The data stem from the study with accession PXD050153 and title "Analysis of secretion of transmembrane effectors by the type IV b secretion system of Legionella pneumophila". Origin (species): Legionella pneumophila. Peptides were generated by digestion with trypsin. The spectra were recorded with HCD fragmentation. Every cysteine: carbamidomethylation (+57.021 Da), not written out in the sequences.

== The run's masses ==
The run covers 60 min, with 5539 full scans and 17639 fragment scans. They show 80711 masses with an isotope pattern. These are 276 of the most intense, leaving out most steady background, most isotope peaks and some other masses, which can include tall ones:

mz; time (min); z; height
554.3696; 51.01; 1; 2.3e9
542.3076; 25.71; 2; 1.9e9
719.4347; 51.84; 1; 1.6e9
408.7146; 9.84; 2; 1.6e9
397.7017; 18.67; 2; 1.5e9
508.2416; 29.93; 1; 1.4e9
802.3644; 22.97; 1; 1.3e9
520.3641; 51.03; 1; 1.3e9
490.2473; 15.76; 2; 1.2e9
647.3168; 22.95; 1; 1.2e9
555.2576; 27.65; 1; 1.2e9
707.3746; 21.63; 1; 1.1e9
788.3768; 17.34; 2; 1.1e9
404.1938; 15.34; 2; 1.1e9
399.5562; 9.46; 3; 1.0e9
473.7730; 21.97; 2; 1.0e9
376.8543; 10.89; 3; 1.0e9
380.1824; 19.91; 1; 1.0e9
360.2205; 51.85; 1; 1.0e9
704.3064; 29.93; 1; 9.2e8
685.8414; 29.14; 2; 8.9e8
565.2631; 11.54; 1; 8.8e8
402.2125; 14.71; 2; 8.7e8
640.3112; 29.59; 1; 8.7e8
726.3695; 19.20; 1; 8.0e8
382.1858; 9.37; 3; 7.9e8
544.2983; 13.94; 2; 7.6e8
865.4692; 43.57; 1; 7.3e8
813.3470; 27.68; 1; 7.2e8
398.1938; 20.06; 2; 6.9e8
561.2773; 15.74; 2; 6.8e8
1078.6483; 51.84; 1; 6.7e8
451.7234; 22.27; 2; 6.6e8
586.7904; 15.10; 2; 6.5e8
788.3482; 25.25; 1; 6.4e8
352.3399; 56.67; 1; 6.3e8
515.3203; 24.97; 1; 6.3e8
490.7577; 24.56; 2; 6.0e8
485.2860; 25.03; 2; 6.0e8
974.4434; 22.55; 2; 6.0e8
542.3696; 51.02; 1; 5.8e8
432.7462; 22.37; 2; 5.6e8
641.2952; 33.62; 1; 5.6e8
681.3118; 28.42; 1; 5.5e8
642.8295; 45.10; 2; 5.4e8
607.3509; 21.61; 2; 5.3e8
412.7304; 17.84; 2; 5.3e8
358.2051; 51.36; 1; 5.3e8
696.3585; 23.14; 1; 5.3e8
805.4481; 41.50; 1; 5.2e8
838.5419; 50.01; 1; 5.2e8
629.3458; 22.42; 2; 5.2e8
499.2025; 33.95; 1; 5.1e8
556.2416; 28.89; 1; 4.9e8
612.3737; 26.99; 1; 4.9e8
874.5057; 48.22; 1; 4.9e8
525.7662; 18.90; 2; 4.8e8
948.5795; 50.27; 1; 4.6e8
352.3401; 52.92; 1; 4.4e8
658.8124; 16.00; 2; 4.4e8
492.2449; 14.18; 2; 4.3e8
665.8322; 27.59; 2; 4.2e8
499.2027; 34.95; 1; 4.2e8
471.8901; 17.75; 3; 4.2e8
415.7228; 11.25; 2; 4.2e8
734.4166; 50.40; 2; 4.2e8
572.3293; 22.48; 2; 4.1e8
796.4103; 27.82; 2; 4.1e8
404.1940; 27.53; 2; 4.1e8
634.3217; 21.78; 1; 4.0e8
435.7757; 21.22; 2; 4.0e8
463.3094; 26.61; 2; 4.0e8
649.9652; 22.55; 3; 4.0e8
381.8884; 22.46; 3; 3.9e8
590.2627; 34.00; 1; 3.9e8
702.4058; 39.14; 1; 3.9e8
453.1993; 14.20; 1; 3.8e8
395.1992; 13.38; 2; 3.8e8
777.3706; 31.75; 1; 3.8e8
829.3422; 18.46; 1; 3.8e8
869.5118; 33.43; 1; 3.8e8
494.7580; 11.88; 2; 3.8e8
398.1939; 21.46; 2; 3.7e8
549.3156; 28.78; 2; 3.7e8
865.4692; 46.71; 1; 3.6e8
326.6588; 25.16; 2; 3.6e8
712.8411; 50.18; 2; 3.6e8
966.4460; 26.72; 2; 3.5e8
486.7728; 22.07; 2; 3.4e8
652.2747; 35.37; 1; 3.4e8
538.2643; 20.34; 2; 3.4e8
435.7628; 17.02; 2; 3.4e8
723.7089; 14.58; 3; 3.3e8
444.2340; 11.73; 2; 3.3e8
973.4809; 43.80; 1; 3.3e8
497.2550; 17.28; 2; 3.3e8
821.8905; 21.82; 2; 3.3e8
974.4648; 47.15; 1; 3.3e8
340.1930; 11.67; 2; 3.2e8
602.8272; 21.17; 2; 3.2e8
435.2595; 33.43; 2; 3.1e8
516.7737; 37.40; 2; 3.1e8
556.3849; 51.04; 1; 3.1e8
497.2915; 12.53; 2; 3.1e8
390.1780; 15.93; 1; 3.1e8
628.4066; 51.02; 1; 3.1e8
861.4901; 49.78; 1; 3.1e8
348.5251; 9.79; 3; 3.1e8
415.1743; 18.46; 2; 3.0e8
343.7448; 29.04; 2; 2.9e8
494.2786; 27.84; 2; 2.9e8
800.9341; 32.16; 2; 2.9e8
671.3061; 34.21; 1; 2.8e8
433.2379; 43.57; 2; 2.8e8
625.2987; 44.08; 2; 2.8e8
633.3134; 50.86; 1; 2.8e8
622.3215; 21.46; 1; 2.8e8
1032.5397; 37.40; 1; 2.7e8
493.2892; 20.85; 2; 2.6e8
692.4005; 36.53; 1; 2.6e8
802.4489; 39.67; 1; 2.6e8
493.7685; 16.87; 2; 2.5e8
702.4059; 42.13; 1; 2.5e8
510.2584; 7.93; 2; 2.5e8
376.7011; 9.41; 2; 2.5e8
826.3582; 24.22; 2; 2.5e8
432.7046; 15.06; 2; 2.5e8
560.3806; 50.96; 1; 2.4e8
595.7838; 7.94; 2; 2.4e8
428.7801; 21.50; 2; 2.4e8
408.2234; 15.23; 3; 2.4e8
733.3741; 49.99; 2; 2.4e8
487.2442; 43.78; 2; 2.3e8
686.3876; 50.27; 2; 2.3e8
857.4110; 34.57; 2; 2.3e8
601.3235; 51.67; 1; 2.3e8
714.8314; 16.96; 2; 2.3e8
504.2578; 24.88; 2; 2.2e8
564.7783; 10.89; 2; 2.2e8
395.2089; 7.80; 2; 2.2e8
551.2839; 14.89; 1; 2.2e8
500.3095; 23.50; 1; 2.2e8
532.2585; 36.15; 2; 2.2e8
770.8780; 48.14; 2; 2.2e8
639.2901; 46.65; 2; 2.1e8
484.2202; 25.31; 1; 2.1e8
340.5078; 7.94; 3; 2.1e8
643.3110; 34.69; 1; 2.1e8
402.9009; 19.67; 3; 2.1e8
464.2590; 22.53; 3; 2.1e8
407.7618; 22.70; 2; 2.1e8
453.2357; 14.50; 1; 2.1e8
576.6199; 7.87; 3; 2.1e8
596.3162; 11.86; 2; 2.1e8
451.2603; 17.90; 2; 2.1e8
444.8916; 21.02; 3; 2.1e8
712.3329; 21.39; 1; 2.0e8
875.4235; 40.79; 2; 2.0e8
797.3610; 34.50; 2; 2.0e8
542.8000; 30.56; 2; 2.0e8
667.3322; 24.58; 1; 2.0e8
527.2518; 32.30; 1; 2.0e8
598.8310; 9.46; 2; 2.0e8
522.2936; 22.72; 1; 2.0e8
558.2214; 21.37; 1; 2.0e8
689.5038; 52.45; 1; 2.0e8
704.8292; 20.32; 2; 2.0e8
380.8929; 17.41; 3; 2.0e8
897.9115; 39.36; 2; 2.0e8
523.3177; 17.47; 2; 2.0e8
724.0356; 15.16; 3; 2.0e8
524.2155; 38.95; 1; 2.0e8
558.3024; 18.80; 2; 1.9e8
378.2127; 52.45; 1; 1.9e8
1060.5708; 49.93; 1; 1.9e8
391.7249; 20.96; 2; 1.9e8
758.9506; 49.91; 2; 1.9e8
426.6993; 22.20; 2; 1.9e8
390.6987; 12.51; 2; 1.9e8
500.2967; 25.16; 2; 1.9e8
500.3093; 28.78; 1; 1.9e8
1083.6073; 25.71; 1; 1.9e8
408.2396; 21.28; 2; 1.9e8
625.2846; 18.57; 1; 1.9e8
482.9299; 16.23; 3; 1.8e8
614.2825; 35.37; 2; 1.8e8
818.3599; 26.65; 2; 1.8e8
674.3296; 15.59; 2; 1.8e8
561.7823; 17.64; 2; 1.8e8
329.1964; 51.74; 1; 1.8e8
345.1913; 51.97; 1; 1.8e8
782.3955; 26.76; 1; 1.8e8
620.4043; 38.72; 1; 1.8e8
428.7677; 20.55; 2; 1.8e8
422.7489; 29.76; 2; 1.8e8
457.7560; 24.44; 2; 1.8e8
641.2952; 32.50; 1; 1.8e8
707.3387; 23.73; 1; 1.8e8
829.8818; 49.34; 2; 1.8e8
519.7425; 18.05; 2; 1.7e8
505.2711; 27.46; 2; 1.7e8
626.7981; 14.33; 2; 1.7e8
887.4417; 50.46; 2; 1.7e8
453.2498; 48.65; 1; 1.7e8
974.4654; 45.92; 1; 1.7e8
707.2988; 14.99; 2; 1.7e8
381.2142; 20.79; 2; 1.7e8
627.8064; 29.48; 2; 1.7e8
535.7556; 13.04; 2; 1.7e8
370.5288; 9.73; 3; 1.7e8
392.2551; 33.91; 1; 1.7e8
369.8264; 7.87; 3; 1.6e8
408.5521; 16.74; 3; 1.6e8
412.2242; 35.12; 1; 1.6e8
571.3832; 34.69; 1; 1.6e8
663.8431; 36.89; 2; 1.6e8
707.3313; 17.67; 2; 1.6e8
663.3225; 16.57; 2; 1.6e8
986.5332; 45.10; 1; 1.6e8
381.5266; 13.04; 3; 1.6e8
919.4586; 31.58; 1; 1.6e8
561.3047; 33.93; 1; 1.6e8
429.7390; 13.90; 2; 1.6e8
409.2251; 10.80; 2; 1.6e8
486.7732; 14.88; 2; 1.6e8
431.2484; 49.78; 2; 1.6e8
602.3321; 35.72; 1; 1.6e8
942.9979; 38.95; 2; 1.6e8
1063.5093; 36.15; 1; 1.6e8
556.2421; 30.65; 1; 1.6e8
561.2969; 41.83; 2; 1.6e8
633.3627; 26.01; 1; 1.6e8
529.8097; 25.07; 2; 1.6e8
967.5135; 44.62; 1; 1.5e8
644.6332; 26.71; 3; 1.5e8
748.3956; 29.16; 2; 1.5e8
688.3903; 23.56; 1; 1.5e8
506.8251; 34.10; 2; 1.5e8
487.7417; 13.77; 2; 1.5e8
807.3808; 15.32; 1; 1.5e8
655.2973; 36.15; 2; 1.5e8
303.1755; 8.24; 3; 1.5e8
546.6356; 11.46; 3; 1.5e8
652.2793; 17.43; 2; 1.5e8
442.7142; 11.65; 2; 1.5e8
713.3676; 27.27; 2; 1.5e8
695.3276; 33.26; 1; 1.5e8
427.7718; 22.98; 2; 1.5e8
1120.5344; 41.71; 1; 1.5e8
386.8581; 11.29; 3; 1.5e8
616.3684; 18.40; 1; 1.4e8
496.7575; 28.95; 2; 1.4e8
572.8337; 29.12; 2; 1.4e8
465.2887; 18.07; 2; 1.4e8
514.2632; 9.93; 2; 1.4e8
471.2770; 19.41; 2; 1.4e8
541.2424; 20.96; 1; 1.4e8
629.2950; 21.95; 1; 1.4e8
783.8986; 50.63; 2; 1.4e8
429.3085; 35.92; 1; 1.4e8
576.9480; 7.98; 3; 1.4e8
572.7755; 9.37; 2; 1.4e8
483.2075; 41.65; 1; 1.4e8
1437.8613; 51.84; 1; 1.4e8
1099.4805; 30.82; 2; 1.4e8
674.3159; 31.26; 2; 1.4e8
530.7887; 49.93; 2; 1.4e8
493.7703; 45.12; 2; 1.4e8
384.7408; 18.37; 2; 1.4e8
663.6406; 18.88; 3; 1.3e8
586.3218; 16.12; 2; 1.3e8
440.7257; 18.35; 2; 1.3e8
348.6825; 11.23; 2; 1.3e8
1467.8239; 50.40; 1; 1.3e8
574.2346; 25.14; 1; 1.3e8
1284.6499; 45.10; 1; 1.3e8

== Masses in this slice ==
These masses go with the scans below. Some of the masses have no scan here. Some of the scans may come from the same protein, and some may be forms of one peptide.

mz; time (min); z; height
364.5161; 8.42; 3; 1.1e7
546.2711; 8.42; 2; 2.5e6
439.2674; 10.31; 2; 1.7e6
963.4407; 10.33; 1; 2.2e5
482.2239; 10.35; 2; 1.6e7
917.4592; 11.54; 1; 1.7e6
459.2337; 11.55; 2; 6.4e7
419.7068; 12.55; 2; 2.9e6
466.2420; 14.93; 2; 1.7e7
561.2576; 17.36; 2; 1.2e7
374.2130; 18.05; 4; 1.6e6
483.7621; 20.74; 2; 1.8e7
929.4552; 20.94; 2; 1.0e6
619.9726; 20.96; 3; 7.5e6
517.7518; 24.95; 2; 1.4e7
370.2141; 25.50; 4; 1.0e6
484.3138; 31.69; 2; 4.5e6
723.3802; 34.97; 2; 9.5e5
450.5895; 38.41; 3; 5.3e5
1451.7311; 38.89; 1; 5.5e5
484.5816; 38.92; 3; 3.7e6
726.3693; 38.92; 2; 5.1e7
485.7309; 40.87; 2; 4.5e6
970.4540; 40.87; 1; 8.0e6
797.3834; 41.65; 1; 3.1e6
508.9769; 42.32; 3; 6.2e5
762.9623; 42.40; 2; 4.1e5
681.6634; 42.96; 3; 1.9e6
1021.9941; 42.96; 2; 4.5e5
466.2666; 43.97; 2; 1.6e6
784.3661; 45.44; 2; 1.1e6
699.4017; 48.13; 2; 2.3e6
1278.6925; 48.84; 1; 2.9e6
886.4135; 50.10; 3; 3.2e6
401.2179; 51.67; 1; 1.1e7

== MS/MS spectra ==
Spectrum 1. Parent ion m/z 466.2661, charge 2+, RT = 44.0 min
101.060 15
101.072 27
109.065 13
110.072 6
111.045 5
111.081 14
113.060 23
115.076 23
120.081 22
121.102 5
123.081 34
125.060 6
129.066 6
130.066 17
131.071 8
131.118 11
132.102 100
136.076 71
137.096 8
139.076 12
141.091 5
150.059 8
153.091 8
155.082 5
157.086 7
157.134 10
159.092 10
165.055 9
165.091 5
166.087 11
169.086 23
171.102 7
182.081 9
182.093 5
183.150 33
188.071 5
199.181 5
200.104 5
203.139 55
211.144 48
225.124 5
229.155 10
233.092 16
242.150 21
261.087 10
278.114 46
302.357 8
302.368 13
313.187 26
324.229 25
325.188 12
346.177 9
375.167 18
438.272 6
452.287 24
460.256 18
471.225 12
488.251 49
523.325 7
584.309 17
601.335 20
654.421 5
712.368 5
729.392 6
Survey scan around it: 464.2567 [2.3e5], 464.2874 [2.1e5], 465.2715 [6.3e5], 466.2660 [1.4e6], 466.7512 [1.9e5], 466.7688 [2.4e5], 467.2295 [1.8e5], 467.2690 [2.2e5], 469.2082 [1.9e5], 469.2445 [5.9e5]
Annotation:
132.102: y1
203.139: y2
654.421: y6
278.114: b2
375.167: b3
488.251: b4
601.335: b5
729.392: b6
313.187: y3-H2O
261.087: b2-NH3
471.225: b4-NH3
584.309: b5-NH3
712.368: b6-NH3
460.256: a4
324.229: int. PLI
325.188: int. NPL
438.272: int. NPLI
452.287: int. PLIQ
523.325: int. PLIQA
101.072: imm(Q)
136.076: imm(Y)
Putative peptide: YNPLIQAL, 0.99

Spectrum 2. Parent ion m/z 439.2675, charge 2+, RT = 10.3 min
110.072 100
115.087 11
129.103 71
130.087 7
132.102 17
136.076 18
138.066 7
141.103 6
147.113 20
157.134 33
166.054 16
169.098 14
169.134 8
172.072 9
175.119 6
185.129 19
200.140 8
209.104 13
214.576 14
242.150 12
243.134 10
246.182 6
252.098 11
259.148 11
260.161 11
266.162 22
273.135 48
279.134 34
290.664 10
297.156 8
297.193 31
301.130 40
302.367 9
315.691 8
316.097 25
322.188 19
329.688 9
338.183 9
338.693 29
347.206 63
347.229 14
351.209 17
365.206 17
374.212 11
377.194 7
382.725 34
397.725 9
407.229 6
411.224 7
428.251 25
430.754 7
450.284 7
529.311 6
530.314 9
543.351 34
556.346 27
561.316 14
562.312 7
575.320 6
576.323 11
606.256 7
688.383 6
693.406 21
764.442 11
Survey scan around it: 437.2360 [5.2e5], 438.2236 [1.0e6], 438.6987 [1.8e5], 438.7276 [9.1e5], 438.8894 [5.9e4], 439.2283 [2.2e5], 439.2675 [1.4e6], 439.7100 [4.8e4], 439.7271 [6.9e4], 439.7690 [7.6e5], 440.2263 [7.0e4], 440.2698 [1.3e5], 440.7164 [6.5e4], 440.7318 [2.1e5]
Annotation:
132.102: y1
260.161: y2
428.251: y4
556.346: y5
693.406: y6
347.206: y6(2+)
764.442: y7
382.725: y7(2+)
185.129: b2
322.188: b3
450.284: b4
242.150: y2-H2O
243.134: y2-NH3
411.224: y4-NH3
338.693: y6-NH3(2+)
374.212: y7-NH3(2+)
530.314: b5-NH3
365.206: b7-NH3(2+)
157.134: a2
430.754: p-NH3(2+)
141.103: int. PA-CO
169.098: int. PA
209.104: int. AH
266.162: int. HK
297.156: int. PAQ
297.193: int. KPA
110.072: imm(H)
Putative peptide: LAHKPAQL, 0.99

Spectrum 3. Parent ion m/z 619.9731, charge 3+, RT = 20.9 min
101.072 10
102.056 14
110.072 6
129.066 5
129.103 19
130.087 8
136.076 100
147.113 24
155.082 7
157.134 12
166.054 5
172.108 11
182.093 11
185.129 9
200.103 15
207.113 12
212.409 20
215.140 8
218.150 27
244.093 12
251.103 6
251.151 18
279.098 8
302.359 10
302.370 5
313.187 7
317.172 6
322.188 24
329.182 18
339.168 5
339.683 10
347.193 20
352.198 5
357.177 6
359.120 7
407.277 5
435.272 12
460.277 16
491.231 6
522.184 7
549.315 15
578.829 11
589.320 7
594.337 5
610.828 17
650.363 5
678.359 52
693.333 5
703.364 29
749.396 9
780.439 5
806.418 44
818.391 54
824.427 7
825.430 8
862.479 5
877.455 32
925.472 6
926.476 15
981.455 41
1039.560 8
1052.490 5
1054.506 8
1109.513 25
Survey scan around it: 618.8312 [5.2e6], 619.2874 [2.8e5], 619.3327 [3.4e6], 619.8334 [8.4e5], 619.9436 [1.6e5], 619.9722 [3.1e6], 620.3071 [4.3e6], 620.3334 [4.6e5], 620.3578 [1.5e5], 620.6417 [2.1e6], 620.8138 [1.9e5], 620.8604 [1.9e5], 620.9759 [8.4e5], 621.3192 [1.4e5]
Annotation:
147.113: y1
218.150: y2
347.193: y3
460.277: y4
589.320: y5
703.364: y6
818.391: y7
981.455: y8
491.231: y8(2+)
1052.490: y9
1109.513: y10
251.151: b2
322.188: b3
435.272: b4
549.315: b5
678.359: b6
339.683: b6(2+)
749.396: b7
806.418: b8
877.455: b9
129.103: y1-H2O
130.087: y1-NH3
329.182: y3-H2O
407.277: a4
650.363: a6
101.072: int. AG-CO
129.066: int. AG
157.134: int. AI-CO
185.129: int. AI
200.103: int. AGA
244.093: int. NE
251.103: int. YD-CO
279.098: int. YD
339.168: int. INE-H2O
357.177: int. INE
359.120: int. DNE
522.184: int. YDNE
102.056: imm(E)
110.072: imm(H)
136.076: imm(Y)
Putative peptide: LHAINEAGAYDNEIEAK, 0.99

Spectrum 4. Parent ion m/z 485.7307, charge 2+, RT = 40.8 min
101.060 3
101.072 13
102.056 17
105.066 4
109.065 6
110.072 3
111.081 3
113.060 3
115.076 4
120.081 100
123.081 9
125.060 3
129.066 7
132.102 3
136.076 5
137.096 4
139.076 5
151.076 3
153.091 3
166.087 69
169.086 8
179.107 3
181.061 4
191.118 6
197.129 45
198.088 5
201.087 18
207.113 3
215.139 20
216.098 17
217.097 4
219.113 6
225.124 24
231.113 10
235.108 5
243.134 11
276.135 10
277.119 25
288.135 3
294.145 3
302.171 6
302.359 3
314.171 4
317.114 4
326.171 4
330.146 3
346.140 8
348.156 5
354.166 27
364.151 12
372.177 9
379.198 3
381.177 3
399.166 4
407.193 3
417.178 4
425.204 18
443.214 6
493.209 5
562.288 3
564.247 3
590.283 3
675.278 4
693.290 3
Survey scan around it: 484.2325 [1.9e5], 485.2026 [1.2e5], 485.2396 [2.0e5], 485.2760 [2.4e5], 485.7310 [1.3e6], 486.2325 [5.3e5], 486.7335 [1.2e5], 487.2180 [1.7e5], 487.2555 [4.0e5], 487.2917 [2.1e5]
Annotation:
166.087: y1
294.145: y2
381.177: y3
243.134: b2
372.177: b3
443.214: b4
590.283: b5
276.135: y2-H2O
277.119: y2-NH3
364.151: y3-NH3
225.124: b2-H2O
354.166: b3-H2O
425.204: b4-H2O
102.056: a1
215.139: a2
562.288: a5
191.118: int. AF-CO
198.088: int. SQ-H2O
201.087: int. EA
207.113: int. FS-CO
216.098: int. SQ
217.097: int. FS-H2O
219.113: int. AF
235.108: int. FS
314.171: int. LEA
330.146: int. EAF-H2O
348.156: int. EAF
101.072: imm(Q)
120.081: imm(F)
Putative peptide: ELEAFSQF, 0.99

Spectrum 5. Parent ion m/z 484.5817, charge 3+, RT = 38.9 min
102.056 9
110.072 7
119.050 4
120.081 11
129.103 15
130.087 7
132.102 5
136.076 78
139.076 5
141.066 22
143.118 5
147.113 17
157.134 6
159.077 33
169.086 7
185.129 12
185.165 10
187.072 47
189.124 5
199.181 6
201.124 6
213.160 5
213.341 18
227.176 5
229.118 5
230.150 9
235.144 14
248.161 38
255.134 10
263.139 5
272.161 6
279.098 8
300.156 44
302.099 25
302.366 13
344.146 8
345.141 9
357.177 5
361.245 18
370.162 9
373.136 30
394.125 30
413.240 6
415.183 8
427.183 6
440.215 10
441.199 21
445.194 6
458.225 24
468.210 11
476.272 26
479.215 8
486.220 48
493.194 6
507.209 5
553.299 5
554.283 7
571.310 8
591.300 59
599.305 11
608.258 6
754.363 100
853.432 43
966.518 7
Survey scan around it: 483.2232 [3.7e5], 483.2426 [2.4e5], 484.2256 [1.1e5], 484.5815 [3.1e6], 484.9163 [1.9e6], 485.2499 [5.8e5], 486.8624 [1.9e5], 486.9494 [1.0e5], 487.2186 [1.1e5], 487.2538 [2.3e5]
Annotation:
147.113: y1
248.161: y2
361.245: y3
476.272: y4
591.300: y5
754.363: y6
853.432: y7
966.518: y8
187.072: b2
302.099: b3
373.136: b4
486.220: b5
599.305: b6
129.103: y1-H2O
130.087: y1-NH3
230.150: y2-H2O
468.210: b5-H2O
159.077: a2
345.141: a4
458.225: a5
571.310: a6
157.134: int. AL-CO
185.129: int. AL
185.165: int. IV-CO
199.181: int. LI-CO
201.124: int. DL-CO
213.160: int. IV
227.176: int. LI
229.118: int. DL
235.144: int. VY-CO
263.139: int. VY
279.098: int. YD
300.156: int. DAL
344.146: int. DDL
394.125: int. YDD
413.240: int. DALI
445.194: int. DDLT
493.194: int. VYDD
507.209: int. YDDL
102.056: imm(E)
136.076: imm(Y)
Putative peptide: GEDALIVYDDLTK, 0.99

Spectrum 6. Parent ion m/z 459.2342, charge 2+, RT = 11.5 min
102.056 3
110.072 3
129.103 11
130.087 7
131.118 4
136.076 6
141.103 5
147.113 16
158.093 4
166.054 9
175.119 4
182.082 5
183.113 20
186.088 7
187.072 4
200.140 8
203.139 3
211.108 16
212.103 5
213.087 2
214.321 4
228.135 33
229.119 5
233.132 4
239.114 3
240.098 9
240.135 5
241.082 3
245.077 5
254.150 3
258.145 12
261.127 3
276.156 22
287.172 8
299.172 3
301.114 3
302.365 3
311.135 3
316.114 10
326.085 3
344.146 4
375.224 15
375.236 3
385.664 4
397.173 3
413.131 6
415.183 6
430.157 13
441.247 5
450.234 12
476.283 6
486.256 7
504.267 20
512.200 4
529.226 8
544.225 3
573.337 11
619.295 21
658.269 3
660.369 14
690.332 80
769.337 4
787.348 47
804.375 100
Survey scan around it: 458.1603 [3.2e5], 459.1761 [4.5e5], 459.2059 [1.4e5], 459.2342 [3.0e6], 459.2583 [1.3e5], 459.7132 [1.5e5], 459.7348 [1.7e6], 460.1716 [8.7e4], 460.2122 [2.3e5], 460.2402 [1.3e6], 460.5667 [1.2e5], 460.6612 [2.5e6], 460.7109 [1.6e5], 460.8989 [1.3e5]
Annotation:
147.113: y1
276.156: y2
375.224: y3
504.267: y4
619.295: y5
690.332: y6
804.375: y7
228.135: b2
299.172: b3
129.103: y1-H2O
130.087: y1-NH3
258.145: y2-H2O
486.256: y4-H2O
787.348: y7-NH3
211.108: b2-NH3
397.173: b4-NH3
200.140: a2
158.093: int. NA-CO
186.088: int. NA
187.072: int. AD
229.119: int. EV
245.077: int. DE
301.114: int. NAD
316.114: int. ADE
344.146: int. DEV
415.183: int. ADEV
430.157: int. NADE
102.056: imm(E)
Putative peptide: INADEVEK, 0.99

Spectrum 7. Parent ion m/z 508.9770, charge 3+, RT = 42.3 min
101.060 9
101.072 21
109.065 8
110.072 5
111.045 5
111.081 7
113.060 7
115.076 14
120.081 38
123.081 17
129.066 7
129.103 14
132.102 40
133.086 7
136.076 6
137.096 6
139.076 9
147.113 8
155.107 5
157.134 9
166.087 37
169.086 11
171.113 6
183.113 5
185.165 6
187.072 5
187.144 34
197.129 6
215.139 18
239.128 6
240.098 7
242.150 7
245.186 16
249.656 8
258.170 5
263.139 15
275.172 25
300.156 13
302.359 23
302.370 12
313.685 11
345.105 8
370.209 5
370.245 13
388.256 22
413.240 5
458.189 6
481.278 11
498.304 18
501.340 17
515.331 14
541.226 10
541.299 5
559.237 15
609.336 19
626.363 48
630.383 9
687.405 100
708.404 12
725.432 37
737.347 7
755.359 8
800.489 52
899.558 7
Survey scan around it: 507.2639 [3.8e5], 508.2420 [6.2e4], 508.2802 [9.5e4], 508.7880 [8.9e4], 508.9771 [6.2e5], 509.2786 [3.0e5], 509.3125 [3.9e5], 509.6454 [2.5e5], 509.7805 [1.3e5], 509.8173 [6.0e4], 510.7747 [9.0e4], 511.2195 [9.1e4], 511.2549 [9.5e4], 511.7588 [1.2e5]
Annotation:
147.113: y1
275.172: y3
388.256: y4
501.340: y5
630.383: y6
687.405: y7
800.489: y8
899.558: y9
370.245: b3
498.304: b4
249.656: b4(2+)
626.363: b5
313.685: b5(2+)
725.432: b6
129.103: y1-H2O
481.278: b4-NH3
609.336: b5-NH3
708.404: b6-NH3
129.066: int. GA
171.113: int. IG
187.072: int. GE
242.150: int. QI
300.156: int. IGE
370.209: int. QIQ
413.240: int. IGEI
101.072: imm(Q)
Putative peptide: KQIQQVIGEILGAK, 0.99

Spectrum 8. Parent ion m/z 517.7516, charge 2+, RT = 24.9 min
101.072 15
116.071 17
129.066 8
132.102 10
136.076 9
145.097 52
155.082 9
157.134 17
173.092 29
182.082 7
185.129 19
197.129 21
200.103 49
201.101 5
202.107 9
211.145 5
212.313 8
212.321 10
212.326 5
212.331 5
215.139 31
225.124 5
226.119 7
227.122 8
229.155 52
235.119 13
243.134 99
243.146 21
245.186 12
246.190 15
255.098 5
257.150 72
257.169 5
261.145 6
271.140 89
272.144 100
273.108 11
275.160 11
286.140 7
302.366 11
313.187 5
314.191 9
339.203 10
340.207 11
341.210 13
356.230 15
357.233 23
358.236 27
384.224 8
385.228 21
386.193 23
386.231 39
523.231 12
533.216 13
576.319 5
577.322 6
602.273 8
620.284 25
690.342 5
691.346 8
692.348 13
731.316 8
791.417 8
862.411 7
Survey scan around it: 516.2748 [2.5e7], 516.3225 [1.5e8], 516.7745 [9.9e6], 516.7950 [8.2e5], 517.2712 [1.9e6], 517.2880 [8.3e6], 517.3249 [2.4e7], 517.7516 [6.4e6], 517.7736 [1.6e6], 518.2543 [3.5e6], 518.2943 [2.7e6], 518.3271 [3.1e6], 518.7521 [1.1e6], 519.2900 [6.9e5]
Annotation:
182.082: y1
523.231: y4
620.284: y5
862.411: y7
173.092: b2
731.316: y6-H2O
155.082: b2-H2O
145.097: a2
136.076: imm(Y)
Putative peptide: TAIEPHGFY, 0.75; or something else, 0.25

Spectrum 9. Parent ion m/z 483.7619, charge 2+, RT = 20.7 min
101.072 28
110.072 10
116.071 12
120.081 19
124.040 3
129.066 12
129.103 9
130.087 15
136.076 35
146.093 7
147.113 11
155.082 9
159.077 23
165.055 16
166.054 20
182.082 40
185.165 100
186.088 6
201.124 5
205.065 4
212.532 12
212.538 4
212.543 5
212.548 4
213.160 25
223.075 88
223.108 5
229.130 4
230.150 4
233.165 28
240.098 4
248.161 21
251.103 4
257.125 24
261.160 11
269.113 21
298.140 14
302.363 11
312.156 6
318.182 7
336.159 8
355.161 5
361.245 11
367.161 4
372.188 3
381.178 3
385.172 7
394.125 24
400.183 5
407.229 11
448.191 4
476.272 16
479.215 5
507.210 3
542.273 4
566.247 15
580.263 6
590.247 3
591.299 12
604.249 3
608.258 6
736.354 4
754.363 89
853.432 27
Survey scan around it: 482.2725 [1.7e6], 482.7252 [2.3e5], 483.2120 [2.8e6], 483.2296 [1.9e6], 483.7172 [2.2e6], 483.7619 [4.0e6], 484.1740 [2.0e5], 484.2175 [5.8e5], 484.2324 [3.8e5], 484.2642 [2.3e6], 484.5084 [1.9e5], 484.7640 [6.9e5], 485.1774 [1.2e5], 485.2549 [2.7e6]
Against scan 5, this peptide measures about 485.21 Da lighter. The peaks in common include that scan's y1, y2, y3, y4, y5, y6 and y7.
Annotation:
147.113: y1
248.161: y2
361.245: y3
476.272: y4
591.299: y5
754.363: y6
853.432: y7
213.160: b2
129.103: y1-H2O
130.087: y1-NH3
230.150: y2-H2O
736.354: y6-H2O
185.165: a2
394.125: int. YDD
507.210: int. YDDL
136.076: imm(Y)
Putative peptide: IVYDDLTK, 0.99

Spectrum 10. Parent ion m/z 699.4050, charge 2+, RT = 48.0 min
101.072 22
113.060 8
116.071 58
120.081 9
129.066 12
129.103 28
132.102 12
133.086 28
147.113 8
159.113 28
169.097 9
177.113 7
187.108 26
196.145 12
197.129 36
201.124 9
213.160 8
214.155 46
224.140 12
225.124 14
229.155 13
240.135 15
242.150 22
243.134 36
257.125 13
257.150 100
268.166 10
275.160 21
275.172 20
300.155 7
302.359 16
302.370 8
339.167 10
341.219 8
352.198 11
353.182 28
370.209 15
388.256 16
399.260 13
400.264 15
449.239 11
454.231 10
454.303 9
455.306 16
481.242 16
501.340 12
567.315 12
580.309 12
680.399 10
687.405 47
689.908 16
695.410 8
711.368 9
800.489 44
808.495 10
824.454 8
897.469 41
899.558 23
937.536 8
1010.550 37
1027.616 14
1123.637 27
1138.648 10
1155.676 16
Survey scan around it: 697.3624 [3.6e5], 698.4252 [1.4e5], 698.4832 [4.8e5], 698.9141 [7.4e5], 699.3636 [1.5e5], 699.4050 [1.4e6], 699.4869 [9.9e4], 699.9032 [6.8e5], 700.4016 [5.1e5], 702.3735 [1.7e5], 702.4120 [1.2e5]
Annotation:
147.113: y1
275.172: y3
388.256: y4
501.340: y5
687.405: y7
800.489: y8
899.558: y9
1027.616: y10
1155.676: y11
242.150: b2
370.209: b3
129.103: y1-H2O
201.124: y2-NH3
1138.648: y11-NH3
224.140: b2-H2O
225.124: b2-NH3
352.198: b3-H2O
353.182: b3-NH3
481.242: b4-NH3
580.309: b5-NH3
101.072: a1
214.155: a2
689.908: p-H2O(2+)
300.155: int. IGE
341.219: int. QVI
Putative peptide: QIQQVIGEILGAK with an M+1 precursor, 0.45; or QIQQ(deam)VIGEILGAK, 0.35; or Q(deam)IQQVIGEILGAK, 0.10

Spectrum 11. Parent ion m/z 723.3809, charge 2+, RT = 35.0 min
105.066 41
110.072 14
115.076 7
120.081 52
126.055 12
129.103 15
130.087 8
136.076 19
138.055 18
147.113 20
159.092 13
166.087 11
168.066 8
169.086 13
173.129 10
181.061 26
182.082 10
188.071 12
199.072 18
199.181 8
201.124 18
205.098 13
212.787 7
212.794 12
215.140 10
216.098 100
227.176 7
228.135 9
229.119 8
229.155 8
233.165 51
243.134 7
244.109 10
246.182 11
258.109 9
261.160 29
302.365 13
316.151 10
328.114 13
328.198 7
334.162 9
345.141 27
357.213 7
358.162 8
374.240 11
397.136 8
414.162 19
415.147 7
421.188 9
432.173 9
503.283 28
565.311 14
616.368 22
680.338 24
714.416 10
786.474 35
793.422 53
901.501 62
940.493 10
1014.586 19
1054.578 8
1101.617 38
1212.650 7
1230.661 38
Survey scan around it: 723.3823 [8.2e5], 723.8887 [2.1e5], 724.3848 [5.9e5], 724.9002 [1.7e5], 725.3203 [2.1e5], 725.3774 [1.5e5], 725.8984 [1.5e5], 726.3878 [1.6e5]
Annotation:
147.113: y1
246.182: y2
374.240: y3
503.283: y4
616.368: y5
786.474: y7
901.501: y8
1014.586: y9
1101.617: y10
1230.661: y11
216.098: b2
345.141: b3
432.173: b4
129.103: y1-H2O
130.087: y1-NH3
229.155: y2-NH3
357.213: y3-NH3
1212.650: y11-H2O
199.072: b2-NH3
328.114: b3-NH3
414.162: b4-H2O
415.147: b4-NH3
173.129: int. SI-CO
199.181: int. LI-CO
201.124: int. SI
215.140: int. IE-CO
227.176: int. LI
228.135: int. QV
229.119: int. ID
243.134: int. IE
258.109: int. QE
316.151: int. SID
Putative peptide: SQESIDGLIEQVK, 0.99

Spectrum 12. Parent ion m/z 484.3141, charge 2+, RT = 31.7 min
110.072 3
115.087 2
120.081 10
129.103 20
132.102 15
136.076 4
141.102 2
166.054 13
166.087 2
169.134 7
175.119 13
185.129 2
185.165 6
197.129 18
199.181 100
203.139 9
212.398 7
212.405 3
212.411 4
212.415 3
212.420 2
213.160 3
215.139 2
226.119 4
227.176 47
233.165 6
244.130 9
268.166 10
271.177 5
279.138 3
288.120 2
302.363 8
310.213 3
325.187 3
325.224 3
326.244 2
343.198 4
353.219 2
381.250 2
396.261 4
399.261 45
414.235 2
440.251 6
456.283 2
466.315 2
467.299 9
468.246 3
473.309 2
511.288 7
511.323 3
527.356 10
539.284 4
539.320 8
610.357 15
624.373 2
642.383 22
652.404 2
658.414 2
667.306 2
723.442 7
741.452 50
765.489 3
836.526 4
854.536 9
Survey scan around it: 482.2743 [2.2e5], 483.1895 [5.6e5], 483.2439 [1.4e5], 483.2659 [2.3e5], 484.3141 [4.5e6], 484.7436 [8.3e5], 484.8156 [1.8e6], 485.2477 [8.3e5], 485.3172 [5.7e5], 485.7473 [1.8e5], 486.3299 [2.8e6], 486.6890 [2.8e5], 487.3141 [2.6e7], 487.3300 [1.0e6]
Annotation:
132.102: y1
203.139: y2
399.261: y4
527.356: y5
642.383: y6
741.452: y7
854.536: y8
227.176: b2
326.244: b3
765.489: b7
836.526: b8
185.129: y2-H2O
381.250: y4-H2O
624.373: y6-H2O
723.442: y7-H2O
199.181: a2
169.134: int. PV-CO
185.165: int. LV-CO
197.129: int. PV
213.160: int. LV
244.130: int. DK
268.166: int. PVA
325.224: int. KPV
343.198: int. VDK
396.261: int. KPVA
440.251: int. VDKP
456.283: int. LVDK
Putative peptide: LLVDKPVAL, 0.99

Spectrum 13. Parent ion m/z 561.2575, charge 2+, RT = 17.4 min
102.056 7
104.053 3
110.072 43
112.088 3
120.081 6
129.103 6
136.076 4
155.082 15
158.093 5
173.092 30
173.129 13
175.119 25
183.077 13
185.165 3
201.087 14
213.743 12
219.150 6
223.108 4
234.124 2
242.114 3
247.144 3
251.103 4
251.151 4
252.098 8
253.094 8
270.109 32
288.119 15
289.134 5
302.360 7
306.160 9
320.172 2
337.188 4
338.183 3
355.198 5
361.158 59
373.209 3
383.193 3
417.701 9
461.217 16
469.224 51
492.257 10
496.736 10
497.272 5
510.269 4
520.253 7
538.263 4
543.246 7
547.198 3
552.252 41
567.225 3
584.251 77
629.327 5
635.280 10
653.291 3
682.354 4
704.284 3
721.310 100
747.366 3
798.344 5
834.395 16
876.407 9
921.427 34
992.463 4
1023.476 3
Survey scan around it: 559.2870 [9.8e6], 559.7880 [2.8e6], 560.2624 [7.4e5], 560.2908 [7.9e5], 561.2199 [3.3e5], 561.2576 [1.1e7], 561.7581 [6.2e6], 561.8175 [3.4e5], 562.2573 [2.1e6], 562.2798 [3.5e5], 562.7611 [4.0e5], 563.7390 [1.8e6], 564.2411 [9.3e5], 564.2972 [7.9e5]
Annotation:
175.119: y1
306.160: y2
469.224: y3
584.251: y4
721.310: y5
361.158: y5(2+)
834.395: y6
417.701: y6(2+)
921.427: y7
461.217: y7(2+)
992.463: y8
496.736: y8(2+)
201.087: b2
288.119: b3
538.263: b5
653.291: b6
158.093: y1-NH3
289.134: y2-NH3
567.225: y4-NH3
704.284: y5-NH3
183.077: b2-H2O
270.109: b3-H2O
383.193: b4-H2O
520.253: b5-H2O
635.280: b6-H2O
798.344: b7-H2O
102.056: a1
173.092: a2
510.269: a5
552.252: p-H2O(2+)
251.151: int. LH
253.094: int. HD
320.172: int. SLH-H2O
338.183: int. SLH
547.198: int. HDYM
104.053: imm(M)
110.072: imm(H)
112.088: imm(R-NH3)
136.076: imm(Y)
Putative peptide: EASLHDYMR, 0.99

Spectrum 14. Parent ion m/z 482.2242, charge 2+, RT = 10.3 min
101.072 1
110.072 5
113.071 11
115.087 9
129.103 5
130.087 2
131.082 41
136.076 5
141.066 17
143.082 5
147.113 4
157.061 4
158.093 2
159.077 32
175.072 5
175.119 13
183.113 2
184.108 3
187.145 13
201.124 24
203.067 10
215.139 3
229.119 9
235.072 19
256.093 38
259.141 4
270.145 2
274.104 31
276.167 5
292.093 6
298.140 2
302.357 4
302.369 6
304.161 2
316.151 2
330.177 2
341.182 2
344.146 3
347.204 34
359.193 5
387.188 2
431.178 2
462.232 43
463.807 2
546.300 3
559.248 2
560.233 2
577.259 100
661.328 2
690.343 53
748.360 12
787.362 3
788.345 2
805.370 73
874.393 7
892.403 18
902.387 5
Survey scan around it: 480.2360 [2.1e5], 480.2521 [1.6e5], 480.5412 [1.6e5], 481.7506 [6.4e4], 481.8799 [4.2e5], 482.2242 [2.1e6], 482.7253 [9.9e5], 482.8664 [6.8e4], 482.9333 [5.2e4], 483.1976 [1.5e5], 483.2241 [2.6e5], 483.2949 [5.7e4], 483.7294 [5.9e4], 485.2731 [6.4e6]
Annotation:
175.119: y1
276.167: y2
347.204: y3
462.232: y4
577.259: y5
690.343: y6
805.370: y7
892.403: y8
159.077: b2
274.104: b3
387.188: b4
158.093: y1-NH3
259.141: y2-NH3
330.177: y3-NH3
559.248: y5-H2O
560.233: y5-NH3
787.362: y7-H2O
788.345: y7-NH3
874.393: y8-H2O
141.066: b2-H2O
256.093: b3-H2O
131.082: a2
359.193: a4
175.072: int. SD-CO
201.124: int. DL-CO
203.067: int. SD
229.119: int. DL
298.140: int. SDL-H2O
316.151: int. SDL
344.146: int. DLD
431.178: int. SDLD
Putative peptide: ASDLDDATR, 0.99

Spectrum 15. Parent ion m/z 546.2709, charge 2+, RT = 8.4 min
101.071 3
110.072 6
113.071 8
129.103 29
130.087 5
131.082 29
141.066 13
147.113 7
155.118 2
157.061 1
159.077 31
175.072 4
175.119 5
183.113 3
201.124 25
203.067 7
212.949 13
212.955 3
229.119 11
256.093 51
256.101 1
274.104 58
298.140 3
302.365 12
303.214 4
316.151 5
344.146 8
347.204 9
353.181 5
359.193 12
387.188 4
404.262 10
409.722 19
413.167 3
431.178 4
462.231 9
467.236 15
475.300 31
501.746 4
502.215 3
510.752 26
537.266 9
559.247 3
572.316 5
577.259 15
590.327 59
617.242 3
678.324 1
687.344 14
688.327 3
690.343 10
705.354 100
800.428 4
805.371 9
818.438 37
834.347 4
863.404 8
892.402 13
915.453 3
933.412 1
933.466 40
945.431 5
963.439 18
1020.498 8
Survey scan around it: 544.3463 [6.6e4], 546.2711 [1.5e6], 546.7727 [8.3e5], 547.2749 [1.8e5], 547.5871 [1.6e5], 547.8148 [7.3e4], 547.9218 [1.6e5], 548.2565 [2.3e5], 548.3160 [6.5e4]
Against scan 14, this peptide measures about 128.09 Da heavier. Recurring here: that scan's b2, b3 and b4. Shifted by that mass: that scan's y1 to 303.214 (y2 here), y2 to 404.262 (y3 here), y3 to 475.300 (y4 here), y4 to 590.327 (y5 here), y5 to 705.354 (y6 here).
Annotation:
147.113: y1
303.214: y2
404.262: y3
475.300: y4
590.327: y5
705.354: y6
353.181: y6(2+)
818.438: y7
409.722: y7(2+)
933.466: y8
467.236: y8(2+)
1020.498: y9
510.752: y9(2+)
159.077: b2
274.104: b3
387.188: b4
502.215: b5
617.242: b6
945.431: b9
129.103: y1-H2O
130.087: y1-NH3
572.316: y5-H2O
687.344: y6-H2O
688.327: y6-NH3
800.428: y7-H2O
915.453: y8-H2O
501.746: y9-H2O(2+)
141.066: b2-H2O
256.093: b3-H2O
131.082: a2
359.193: a4
537.266: p-H2O(2+)
175.072: int. SD-CO
201.124: int. DL-CO
203.067: int. SD
229.119: int. DL
298.140: int. SDL-H2O
316.151: int. SDL
344.146: int. DLD
431.178: int. SDLD
Putative peptide: ASDLDDATRK, 0.99

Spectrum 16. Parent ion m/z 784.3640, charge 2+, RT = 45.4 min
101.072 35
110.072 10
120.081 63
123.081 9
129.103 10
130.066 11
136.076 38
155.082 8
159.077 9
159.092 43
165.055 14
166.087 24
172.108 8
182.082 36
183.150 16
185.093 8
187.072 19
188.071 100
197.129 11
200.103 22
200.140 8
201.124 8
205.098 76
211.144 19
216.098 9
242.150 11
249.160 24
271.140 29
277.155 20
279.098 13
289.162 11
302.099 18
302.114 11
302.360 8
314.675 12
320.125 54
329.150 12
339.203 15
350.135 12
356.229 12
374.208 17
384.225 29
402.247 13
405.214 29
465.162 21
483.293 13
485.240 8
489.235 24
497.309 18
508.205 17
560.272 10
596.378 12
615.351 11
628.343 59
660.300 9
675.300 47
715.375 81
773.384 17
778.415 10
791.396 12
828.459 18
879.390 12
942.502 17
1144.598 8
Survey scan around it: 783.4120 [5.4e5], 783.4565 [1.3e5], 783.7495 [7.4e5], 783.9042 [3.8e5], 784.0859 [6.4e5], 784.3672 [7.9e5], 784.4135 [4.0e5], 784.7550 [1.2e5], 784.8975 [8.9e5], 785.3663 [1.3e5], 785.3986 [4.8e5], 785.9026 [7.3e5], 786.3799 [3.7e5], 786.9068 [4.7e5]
Annotation: nothing assigned
Putative peptide: unidentified

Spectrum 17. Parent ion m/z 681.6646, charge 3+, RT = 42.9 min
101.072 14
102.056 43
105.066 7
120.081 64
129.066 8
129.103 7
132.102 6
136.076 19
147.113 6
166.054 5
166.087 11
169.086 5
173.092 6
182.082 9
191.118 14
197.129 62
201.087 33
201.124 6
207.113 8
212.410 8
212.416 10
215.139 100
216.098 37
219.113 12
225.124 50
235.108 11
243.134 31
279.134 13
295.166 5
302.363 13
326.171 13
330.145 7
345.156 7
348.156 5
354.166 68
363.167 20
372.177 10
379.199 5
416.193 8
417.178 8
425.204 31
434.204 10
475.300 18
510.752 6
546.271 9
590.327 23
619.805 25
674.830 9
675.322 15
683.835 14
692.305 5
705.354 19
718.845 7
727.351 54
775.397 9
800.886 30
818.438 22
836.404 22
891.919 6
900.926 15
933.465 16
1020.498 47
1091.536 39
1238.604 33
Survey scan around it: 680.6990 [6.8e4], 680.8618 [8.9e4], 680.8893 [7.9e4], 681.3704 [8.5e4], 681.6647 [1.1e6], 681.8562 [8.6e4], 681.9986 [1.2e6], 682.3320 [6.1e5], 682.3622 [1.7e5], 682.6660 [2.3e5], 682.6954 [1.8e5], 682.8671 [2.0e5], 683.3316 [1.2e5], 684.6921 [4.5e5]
Against scan 15, the neutral mass is about 951.44 Da heavier. Shared peaks include scan 15's y1, y4, y5, y6, y7, y8, y9 and y9(2+).
Annotation:
147.113: y1
475.300: y4
590.327: y5
705.354: y6
818.438: y7
933.465: y8
1020.498: y9
510.752: y9(2+)
1091.536: y10
546.271: y10(2+)
1238.604: y11
619.805: y11(2+)
683.835: y12(2+)
727.351: y13(2+)
800.886: y14(2+)
836.404: y15(2+)
900.926: y16(2+)
243.134: b2
372.177: b3
129.103: y1-H2O
674.830: y12-H2O(2+)
675.322: y12-NH3(2+)
718.845: y13-NH3(2+)
891.919: y16-H2O(2+)
225.124: b2-H2O
354.166: b3-H2O
425.204: b4-H2O
102.056: a1
215.139: a2
173.092: int. AT
191.118: int. AF-CO
201.087: int. EA
207.113: int. FS-CO
216.098: int. SQ
219.113: int. AF
235.108: int. FS
330.145: int. EAF-H2O
345.156: int. FSQ-H2O
348.156: int. EAF
363.167: int. FSQ
434.204: int. AFSQ
101.072: imm(Q)
120.081: imm(F)
Putative peptide: ELEAFSQFASDLDDATRK, 0.99

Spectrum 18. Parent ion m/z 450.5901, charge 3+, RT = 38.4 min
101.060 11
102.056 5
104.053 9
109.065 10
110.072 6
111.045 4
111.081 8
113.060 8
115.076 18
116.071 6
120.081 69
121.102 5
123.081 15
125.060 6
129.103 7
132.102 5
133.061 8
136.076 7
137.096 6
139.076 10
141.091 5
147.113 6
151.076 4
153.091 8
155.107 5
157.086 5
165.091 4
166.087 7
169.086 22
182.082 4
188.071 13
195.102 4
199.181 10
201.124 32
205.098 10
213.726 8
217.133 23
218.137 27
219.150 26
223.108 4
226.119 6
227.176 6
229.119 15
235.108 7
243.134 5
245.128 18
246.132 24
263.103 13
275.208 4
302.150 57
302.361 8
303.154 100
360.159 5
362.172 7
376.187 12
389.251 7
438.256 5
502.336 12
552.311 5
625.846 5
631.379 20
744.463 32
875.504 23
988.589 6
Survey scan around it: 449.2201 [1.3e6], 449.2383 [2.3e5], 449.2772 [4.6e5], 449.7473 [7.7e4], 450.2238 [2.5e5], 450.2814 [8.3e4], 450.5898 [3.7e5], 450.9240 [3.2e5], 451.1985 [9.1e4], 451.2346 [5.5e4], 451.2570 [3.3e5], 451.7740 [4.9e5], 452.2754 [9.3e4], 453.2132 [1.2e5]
Annotation:
147.113: y1
275.208: y2
389.251: y3
502.336: y4
631.379: y5
744.463: y6
875.504: y7
438.256: y7(2+)
988.589: y8
552.311: y9(2+)
625.846: y10(2+)
362.172: b3
129.103: y1-H2O
219.150: a2
360.159: int. DLM
376.187: int. FDL
102.056: imm(E)
104.053: imm(M)
120.081: imm(F)
Putative peptide: VFDLMLELNKK, 0.99

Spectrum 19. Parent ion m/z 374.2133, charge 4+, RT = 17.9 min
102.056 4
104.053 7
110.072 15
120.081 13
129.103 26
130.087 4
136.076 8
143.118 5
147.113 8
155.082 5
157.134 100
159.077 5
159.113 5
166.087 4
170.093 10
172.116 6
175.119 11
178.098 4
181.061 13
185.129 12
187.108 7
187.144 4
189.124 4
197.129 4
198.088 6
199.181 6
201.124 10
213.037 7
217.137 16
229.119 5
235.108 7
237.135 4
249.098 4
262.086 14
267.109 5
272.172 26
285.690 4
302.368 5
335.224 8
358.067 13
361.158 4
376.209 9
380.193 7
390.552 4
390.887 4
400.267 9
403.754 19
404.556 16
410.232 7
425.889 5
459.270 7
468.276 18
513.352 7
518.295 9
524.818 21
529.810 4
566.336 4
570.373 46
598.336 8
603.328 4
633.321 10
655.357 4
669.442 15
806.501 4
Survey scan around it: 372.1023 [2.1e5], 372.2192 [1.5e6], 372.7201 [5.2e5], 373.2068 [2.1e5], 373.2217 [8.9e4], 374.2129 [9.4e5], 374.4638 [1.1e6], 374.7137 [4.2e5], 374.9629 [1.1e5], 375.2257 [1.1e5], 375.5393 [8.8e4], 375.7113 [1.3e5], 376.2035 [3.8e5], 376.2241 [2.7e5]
Annotation:
175.119: y1
272.172: y2
400.267: y3
513.352: y4
570.373: y5
285.690: y5(2+)
669.442: y6
335.224: y6(2+)
806.501: y7
403.754: y7(2+)
468.276: y8(2+)
524.818: y9(2+)
598.336: y10(2+)
655.357: y11(2+)
185.129: b2
459.270: y8-H2O(2+)
566.336: y10-CH4SO(2+)
603.328: b11-NH3(2+)
157.134: a2
237.135: int. HV
249.098: int. EH-H2O
262.086: int. NM(ox)
267.109: int. EH
380.193: int. LEH
102.056: imm(E)
104.053: imm(M)
110.072: imm(H)
Putative peptide: AINM(ox)LEHVGLKPR, 0.99

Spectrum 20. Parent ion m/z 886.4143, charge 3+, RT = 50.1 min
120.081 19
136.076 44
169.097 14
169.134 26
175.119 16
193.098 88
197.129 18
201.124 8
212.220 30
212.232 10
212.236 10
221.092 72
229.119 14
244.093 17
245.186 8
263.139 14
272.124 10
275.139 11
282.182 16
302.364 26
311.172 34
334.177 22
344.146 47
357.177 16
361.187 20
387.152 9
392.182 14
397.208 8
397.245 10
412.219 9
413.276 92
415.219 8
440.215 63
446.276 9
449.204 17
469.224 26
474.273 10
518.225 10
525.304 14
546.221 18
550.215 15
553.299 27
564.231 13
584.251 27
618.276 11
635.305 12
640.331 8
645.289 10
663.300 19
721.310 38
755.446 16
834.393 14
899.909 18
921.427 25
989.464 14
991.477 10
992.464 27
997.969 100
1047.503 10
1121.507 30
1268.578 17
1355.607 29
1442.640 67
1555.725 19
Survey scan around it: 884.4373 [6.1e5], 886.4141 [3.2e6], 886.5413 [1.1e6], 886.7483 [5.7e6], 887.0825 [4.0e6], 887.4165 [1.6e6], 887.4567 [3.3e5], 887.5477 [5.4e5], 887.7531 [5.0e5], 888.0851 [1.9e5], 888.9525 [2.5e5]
Against scan 13, this peptide measures about 1535.72 Da heavier. The peaks in common include scan 13's y1, y3, y4, y5, y6, y7 and y8.
Annotation:
175.119: y1
469.224: y3
584.251: y4
721.310: y5
834.393: y6
921.427: y7
992.464: y8
1121.507: y9
1268.578: y10
1355.607: y11
1442.640: y12
1555.725: y13
899.909: y15(2+)
997.969: y17(2+)
1047.503: y18(2+)
221.092: b2
334.177: b3
449.204: b4
564.231: b5
663.300: b6
989.464: y17-NH3(2+)
546.221: b5-H2O
645.289: b6-H2O
193.098: a2
635.305: a6
169.134: int. VP-CO
197.129: int. VP
201.124: int. IS
229.119: int. LD
244.093: int. NE
311.172: int. PVN
344.146: int. LDD
357.177: int. NEI
392.182: int. YLD
440.215: int. PVNE
553.299: int. PVNEI
640.331: int. PVNEIS
120.081: imm(F)
136.076: imm(Y)
Putative peptide: GYLDDVPVNEISSFEASLHDYMR, 0.99

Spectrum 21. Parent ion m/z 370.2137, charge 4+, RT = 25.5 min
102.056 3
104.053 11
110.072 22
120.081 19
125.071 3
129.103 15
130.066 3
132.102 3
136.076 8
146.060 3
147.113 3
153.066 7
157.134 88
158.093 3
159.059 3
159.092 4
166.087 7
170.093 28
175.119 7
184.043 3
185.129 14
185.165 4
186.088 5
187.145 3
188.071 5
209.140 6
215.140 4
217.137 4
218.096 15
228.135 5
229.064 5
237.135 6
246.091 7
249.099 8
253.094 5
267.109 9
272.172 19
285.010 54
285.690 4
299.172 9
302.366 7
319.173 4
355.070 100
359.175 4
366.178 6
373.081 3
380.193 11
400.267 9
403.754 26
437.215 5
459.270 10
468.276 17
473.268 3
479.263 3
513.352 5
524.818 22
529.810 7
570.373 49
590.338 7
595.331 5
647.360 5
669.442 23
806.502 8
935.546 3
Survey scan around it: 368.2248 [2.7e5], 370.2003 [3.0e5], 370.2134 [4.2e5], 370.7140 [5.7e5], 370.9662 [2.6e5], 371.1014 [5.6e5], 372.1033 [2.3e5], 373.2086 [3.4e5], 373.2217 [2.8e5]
Compared with scan 19, this peptide measures about 16.00 Da lighter. The peaks in common include scan 19's y4, y5, y5(2+), y6, y7, y7(2+), y8(2+) and y9(2+). Shifted by that mass, divided by the ion's charge: that scan's y10(2+) to 590.338, y11(2+) to 647.360.
Annotation:
175.119: y1
272.172: y2
400.267: y3
513.352: y4
570.373: y5
285.690: y5(2+)
669.442: y6
806.502: y7
403.754: y7(2+)
935.546: y8
468.276: y8(2+)
524.818: y9(2+)
590.338: y10(2+)
647.360: y11(2+)
185.129: b2
299.172: b3
158.093: y1-NH3
459.270: y8-H2O(2+)
595.331: b11-NH3(2+)
157.134: a2
209.140: int. HV-CO
218.096: int. NM-CO
228.135: int. IN
237.135: int. HV
246.091: int. NM
249.099: int. EH-H2O
267.109: int. EH
359.175: int. INM
366.178: int. EHV
380.193: int. LEH
479.263: int. LEHV
102.056: imm(E)
104.053: imm(M)
110.072: imm(H)
Putative peptide: AINMLEHVGLKPR, 0.99

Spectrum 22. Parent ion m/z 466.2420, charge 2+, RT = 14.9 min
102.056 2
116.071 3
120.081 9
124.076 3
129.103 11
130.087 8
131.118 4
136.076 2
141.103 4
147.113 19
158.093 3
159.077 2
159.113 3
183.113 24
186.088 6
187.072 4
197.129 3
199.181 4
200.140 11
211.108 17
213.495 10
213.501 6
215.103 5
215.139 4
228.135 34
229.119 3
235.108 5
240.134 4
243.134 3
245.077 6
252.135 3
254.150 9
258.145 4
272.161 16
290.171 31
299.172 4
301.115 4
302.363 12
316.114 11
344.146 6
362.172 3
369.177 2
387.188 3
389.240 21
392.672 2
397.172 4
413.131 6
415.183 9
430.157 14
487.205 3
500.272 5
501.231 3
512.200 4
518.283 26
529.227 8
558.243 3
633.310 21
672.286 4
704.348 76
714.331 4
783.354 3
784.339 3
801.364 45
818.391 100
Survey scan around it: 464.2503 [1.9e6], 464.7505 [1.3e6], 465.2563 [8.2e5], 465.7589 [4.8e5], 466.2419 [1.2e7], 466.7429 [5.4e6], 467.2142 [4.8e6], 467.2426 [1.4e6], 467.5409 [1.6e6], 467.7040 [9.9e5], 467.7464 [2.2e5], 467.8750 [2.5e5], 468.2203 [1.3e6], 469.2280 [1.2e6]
Compared with scan 6, the neutral mass is about 14.02 Da heavier. The peaks in common include scan 6's b2, b3 and y1. Shifted by that mass: scan 6's y2 to 290.171, y3 to 389.240, y4 to 518.283, y5 to 633.310, y6 to 704.348.
Annotation:
147.113: y1
290.171: y2
389.240: y3
518.283: y4
633.310: y5
704.348: y6
818.391: y7
228.135: b2
299.172: b3
129.103: y1-H2O
130.087: y1-NH3
272.161: y2-H2O
500.272: y4-H2O
801.364: y7-NH3
211.108: b2-NH3
397.172: b4-NH3
200.140: a2
158.093: int. NA-CO
159.077: int. AD-CO
186.088: int. NA
187.072: int. AD
215.139: int. VE(me)-CO
229.119: int. EV
243.134: int. VE(me)
245.077: int. DE
301.115: int. NAD
316.114: int. ADE
344.146: int. DEV
415.183: int. ADEV
430.157: int. NADE
487.205: int. DEVE(me)
102.056: imm(E)
Putative peptide: INADEVE(me)K, 0.90

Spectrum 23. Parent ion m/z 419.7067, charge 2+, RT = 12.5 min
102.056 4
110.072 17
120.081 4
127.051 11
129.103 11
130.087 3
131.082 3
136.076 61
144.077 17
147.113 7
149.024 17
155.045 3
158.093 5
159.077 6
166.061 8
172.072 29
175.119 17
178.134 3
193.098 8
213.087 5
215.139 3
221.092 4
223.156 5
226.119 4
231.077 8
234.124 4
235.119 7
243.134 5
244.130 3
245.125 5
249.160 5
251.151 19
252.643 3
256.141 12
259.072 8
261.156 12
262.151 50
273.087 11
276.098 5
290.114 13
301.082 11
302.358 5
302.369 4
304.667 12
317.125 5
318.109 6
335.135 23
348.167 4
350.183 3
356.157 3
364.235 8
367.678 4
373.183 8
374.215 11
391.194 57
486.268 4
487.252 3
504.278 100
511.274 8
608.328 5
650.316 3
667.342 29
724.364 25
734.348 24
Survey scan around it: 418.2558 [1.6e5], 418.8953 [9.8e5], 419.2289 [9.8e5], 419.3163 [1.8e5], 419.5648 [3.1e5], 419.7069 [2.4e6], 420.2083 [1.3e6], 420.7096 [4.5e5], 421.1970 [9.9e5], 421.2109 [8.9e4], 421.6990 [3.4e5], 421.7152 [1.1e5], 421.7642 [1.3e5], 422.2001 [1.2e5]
Annotation:
175.119: y1
262.151: y2
391.194: y3
504.278: y4
252.643: y4(2+)
667.342: y5
724.364: y6
172.072: b2
335.135: b3
158.093: y1-NH3
245.125: y2-NH3
373.183: y3-H2O
486.268: y4-H2O
487.252: y4-NH3
244.130: y4-NH3(2+)
650.316: y5-NH3
155.045: b2-NH3
317.125: b3-H2O
318.109: b3-NH3
144.077: a2
193.098: int. GY-CO
215.139: int. LE-CO
221.092: int. GY
243.134: int. LE
102.056: imm(E)
136.076: imm(Y)
Putative peptide: NGYLESR, 0.99

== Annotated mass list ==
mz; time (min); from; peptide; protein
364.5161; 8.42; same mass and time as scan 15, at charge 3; ASDLDDATRK; atpA2
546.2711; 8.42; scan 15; ASDLDDATRK; atpA2
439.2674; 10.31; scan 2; LAHKPAQL; lolD
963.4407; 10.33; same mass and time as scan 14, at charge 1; ASDLDDATR; atpA2
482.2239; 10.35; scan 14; ASDLDDATR; atpA2
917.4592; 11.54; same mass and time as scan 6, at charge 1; INADEVEK; atpA2
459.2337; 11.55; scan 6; INADEVEK; atpA2
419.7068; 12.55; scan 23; NGYLESR; RMD1 family protein (A0A130UMG6)
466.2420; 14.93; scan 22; INADEVE(me)K; atpA2
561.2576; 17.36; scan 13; EASLHDYMR; atpA2
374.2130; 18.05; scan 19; AINM(ox)LEHVGLKPR; lolD
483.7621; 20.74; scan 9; IVYDDLTK; atpA2
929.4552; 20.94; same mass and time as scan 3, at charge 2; LHAINEAGAYDNEIEAK; atpA2
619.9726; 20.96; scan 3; LHAINEAGAYDNEIEAK; atpA2
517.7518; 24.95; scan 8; TAIEPHGFY (uncertain); RMD1 family protein (A0A130UMG6), if the peptide is right
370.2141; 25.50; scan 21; AINMLEHVGLKPR; lolD
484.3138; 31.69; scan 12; LLVDKPVAL; RMD1 family protein (A0A130UMG6)
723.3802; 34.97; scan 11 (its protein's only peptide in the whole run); SQESIDGLIEQVK; lpg1689 (rests on one peptide)
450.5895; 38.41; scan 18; VFDLMLELNKK; lolD
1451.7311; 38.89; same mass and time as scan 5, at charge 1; GEDALIVYDDLTK; atpA2
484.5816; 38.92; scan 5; GEDALIVYDDLTK; atpA2
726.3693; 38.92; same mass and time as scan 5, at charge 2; GEDALIVYDDLTK; atpA2
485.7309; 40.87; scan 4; ELEAFSQF; atpA2
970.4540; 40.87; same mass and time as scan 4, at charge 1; ELEAFSQF; atpA2
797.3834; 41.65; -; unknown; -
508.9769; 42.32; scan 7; KQIQQVIGEILGAK; RMD1 family protein (A0A130UMG6)
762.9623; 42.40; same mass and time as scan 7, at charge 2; KQIQQVIGEILGAK; RMD1 family protein (A0A130UMG6)
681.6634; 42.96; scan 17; ELEAFSQFASDLDDATRK; atpA2
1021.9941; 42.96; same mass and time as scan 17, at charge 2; ELEAFSQFASDLDDATRK; atpA2
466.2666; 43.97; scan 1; YNPLIQAL; RMD1 family protein (A0A130UMG6)
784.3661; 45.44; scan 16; unknown; -
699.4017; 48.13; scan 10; QIQQVIGEILGAK with an M+1 precursor (modification uncertain); RMD1 family protein (A0A130UMG6)
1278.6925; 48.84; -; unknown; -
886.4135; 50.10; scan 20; GYLDDVPVNEISSFEASLHDYMR; atpA2
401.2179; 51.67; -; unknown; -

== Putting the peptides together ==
- Scans 1, 7, 10, 12 and 23: 5 peptides of RMD1 family protein (JBJ86_11700, A0A130UMG6). These scans cover residues 76-84, 148-155, 166-179 and 236-242 of its 268 residues. Scan 8 may belong here too.
- Scans 2, 18, 19 and 21: 3 peptides of Lipoprotein-releasing system ATP-binding protein LolD (lolD, Q5ZT78). These scans cover residues 126-146 and 184-194 of its 227 residues.
- Scans 3, 4, 5, 6, 9, 13, 14, 15, 17, 20 and 22: 10 peptides of ATP synthase subunit alpha 2 (atpA2, Q5ZR99). These scans cover residues 257-269, 308-315, 406-423, 458-480 and 487-503 of its 517 residues.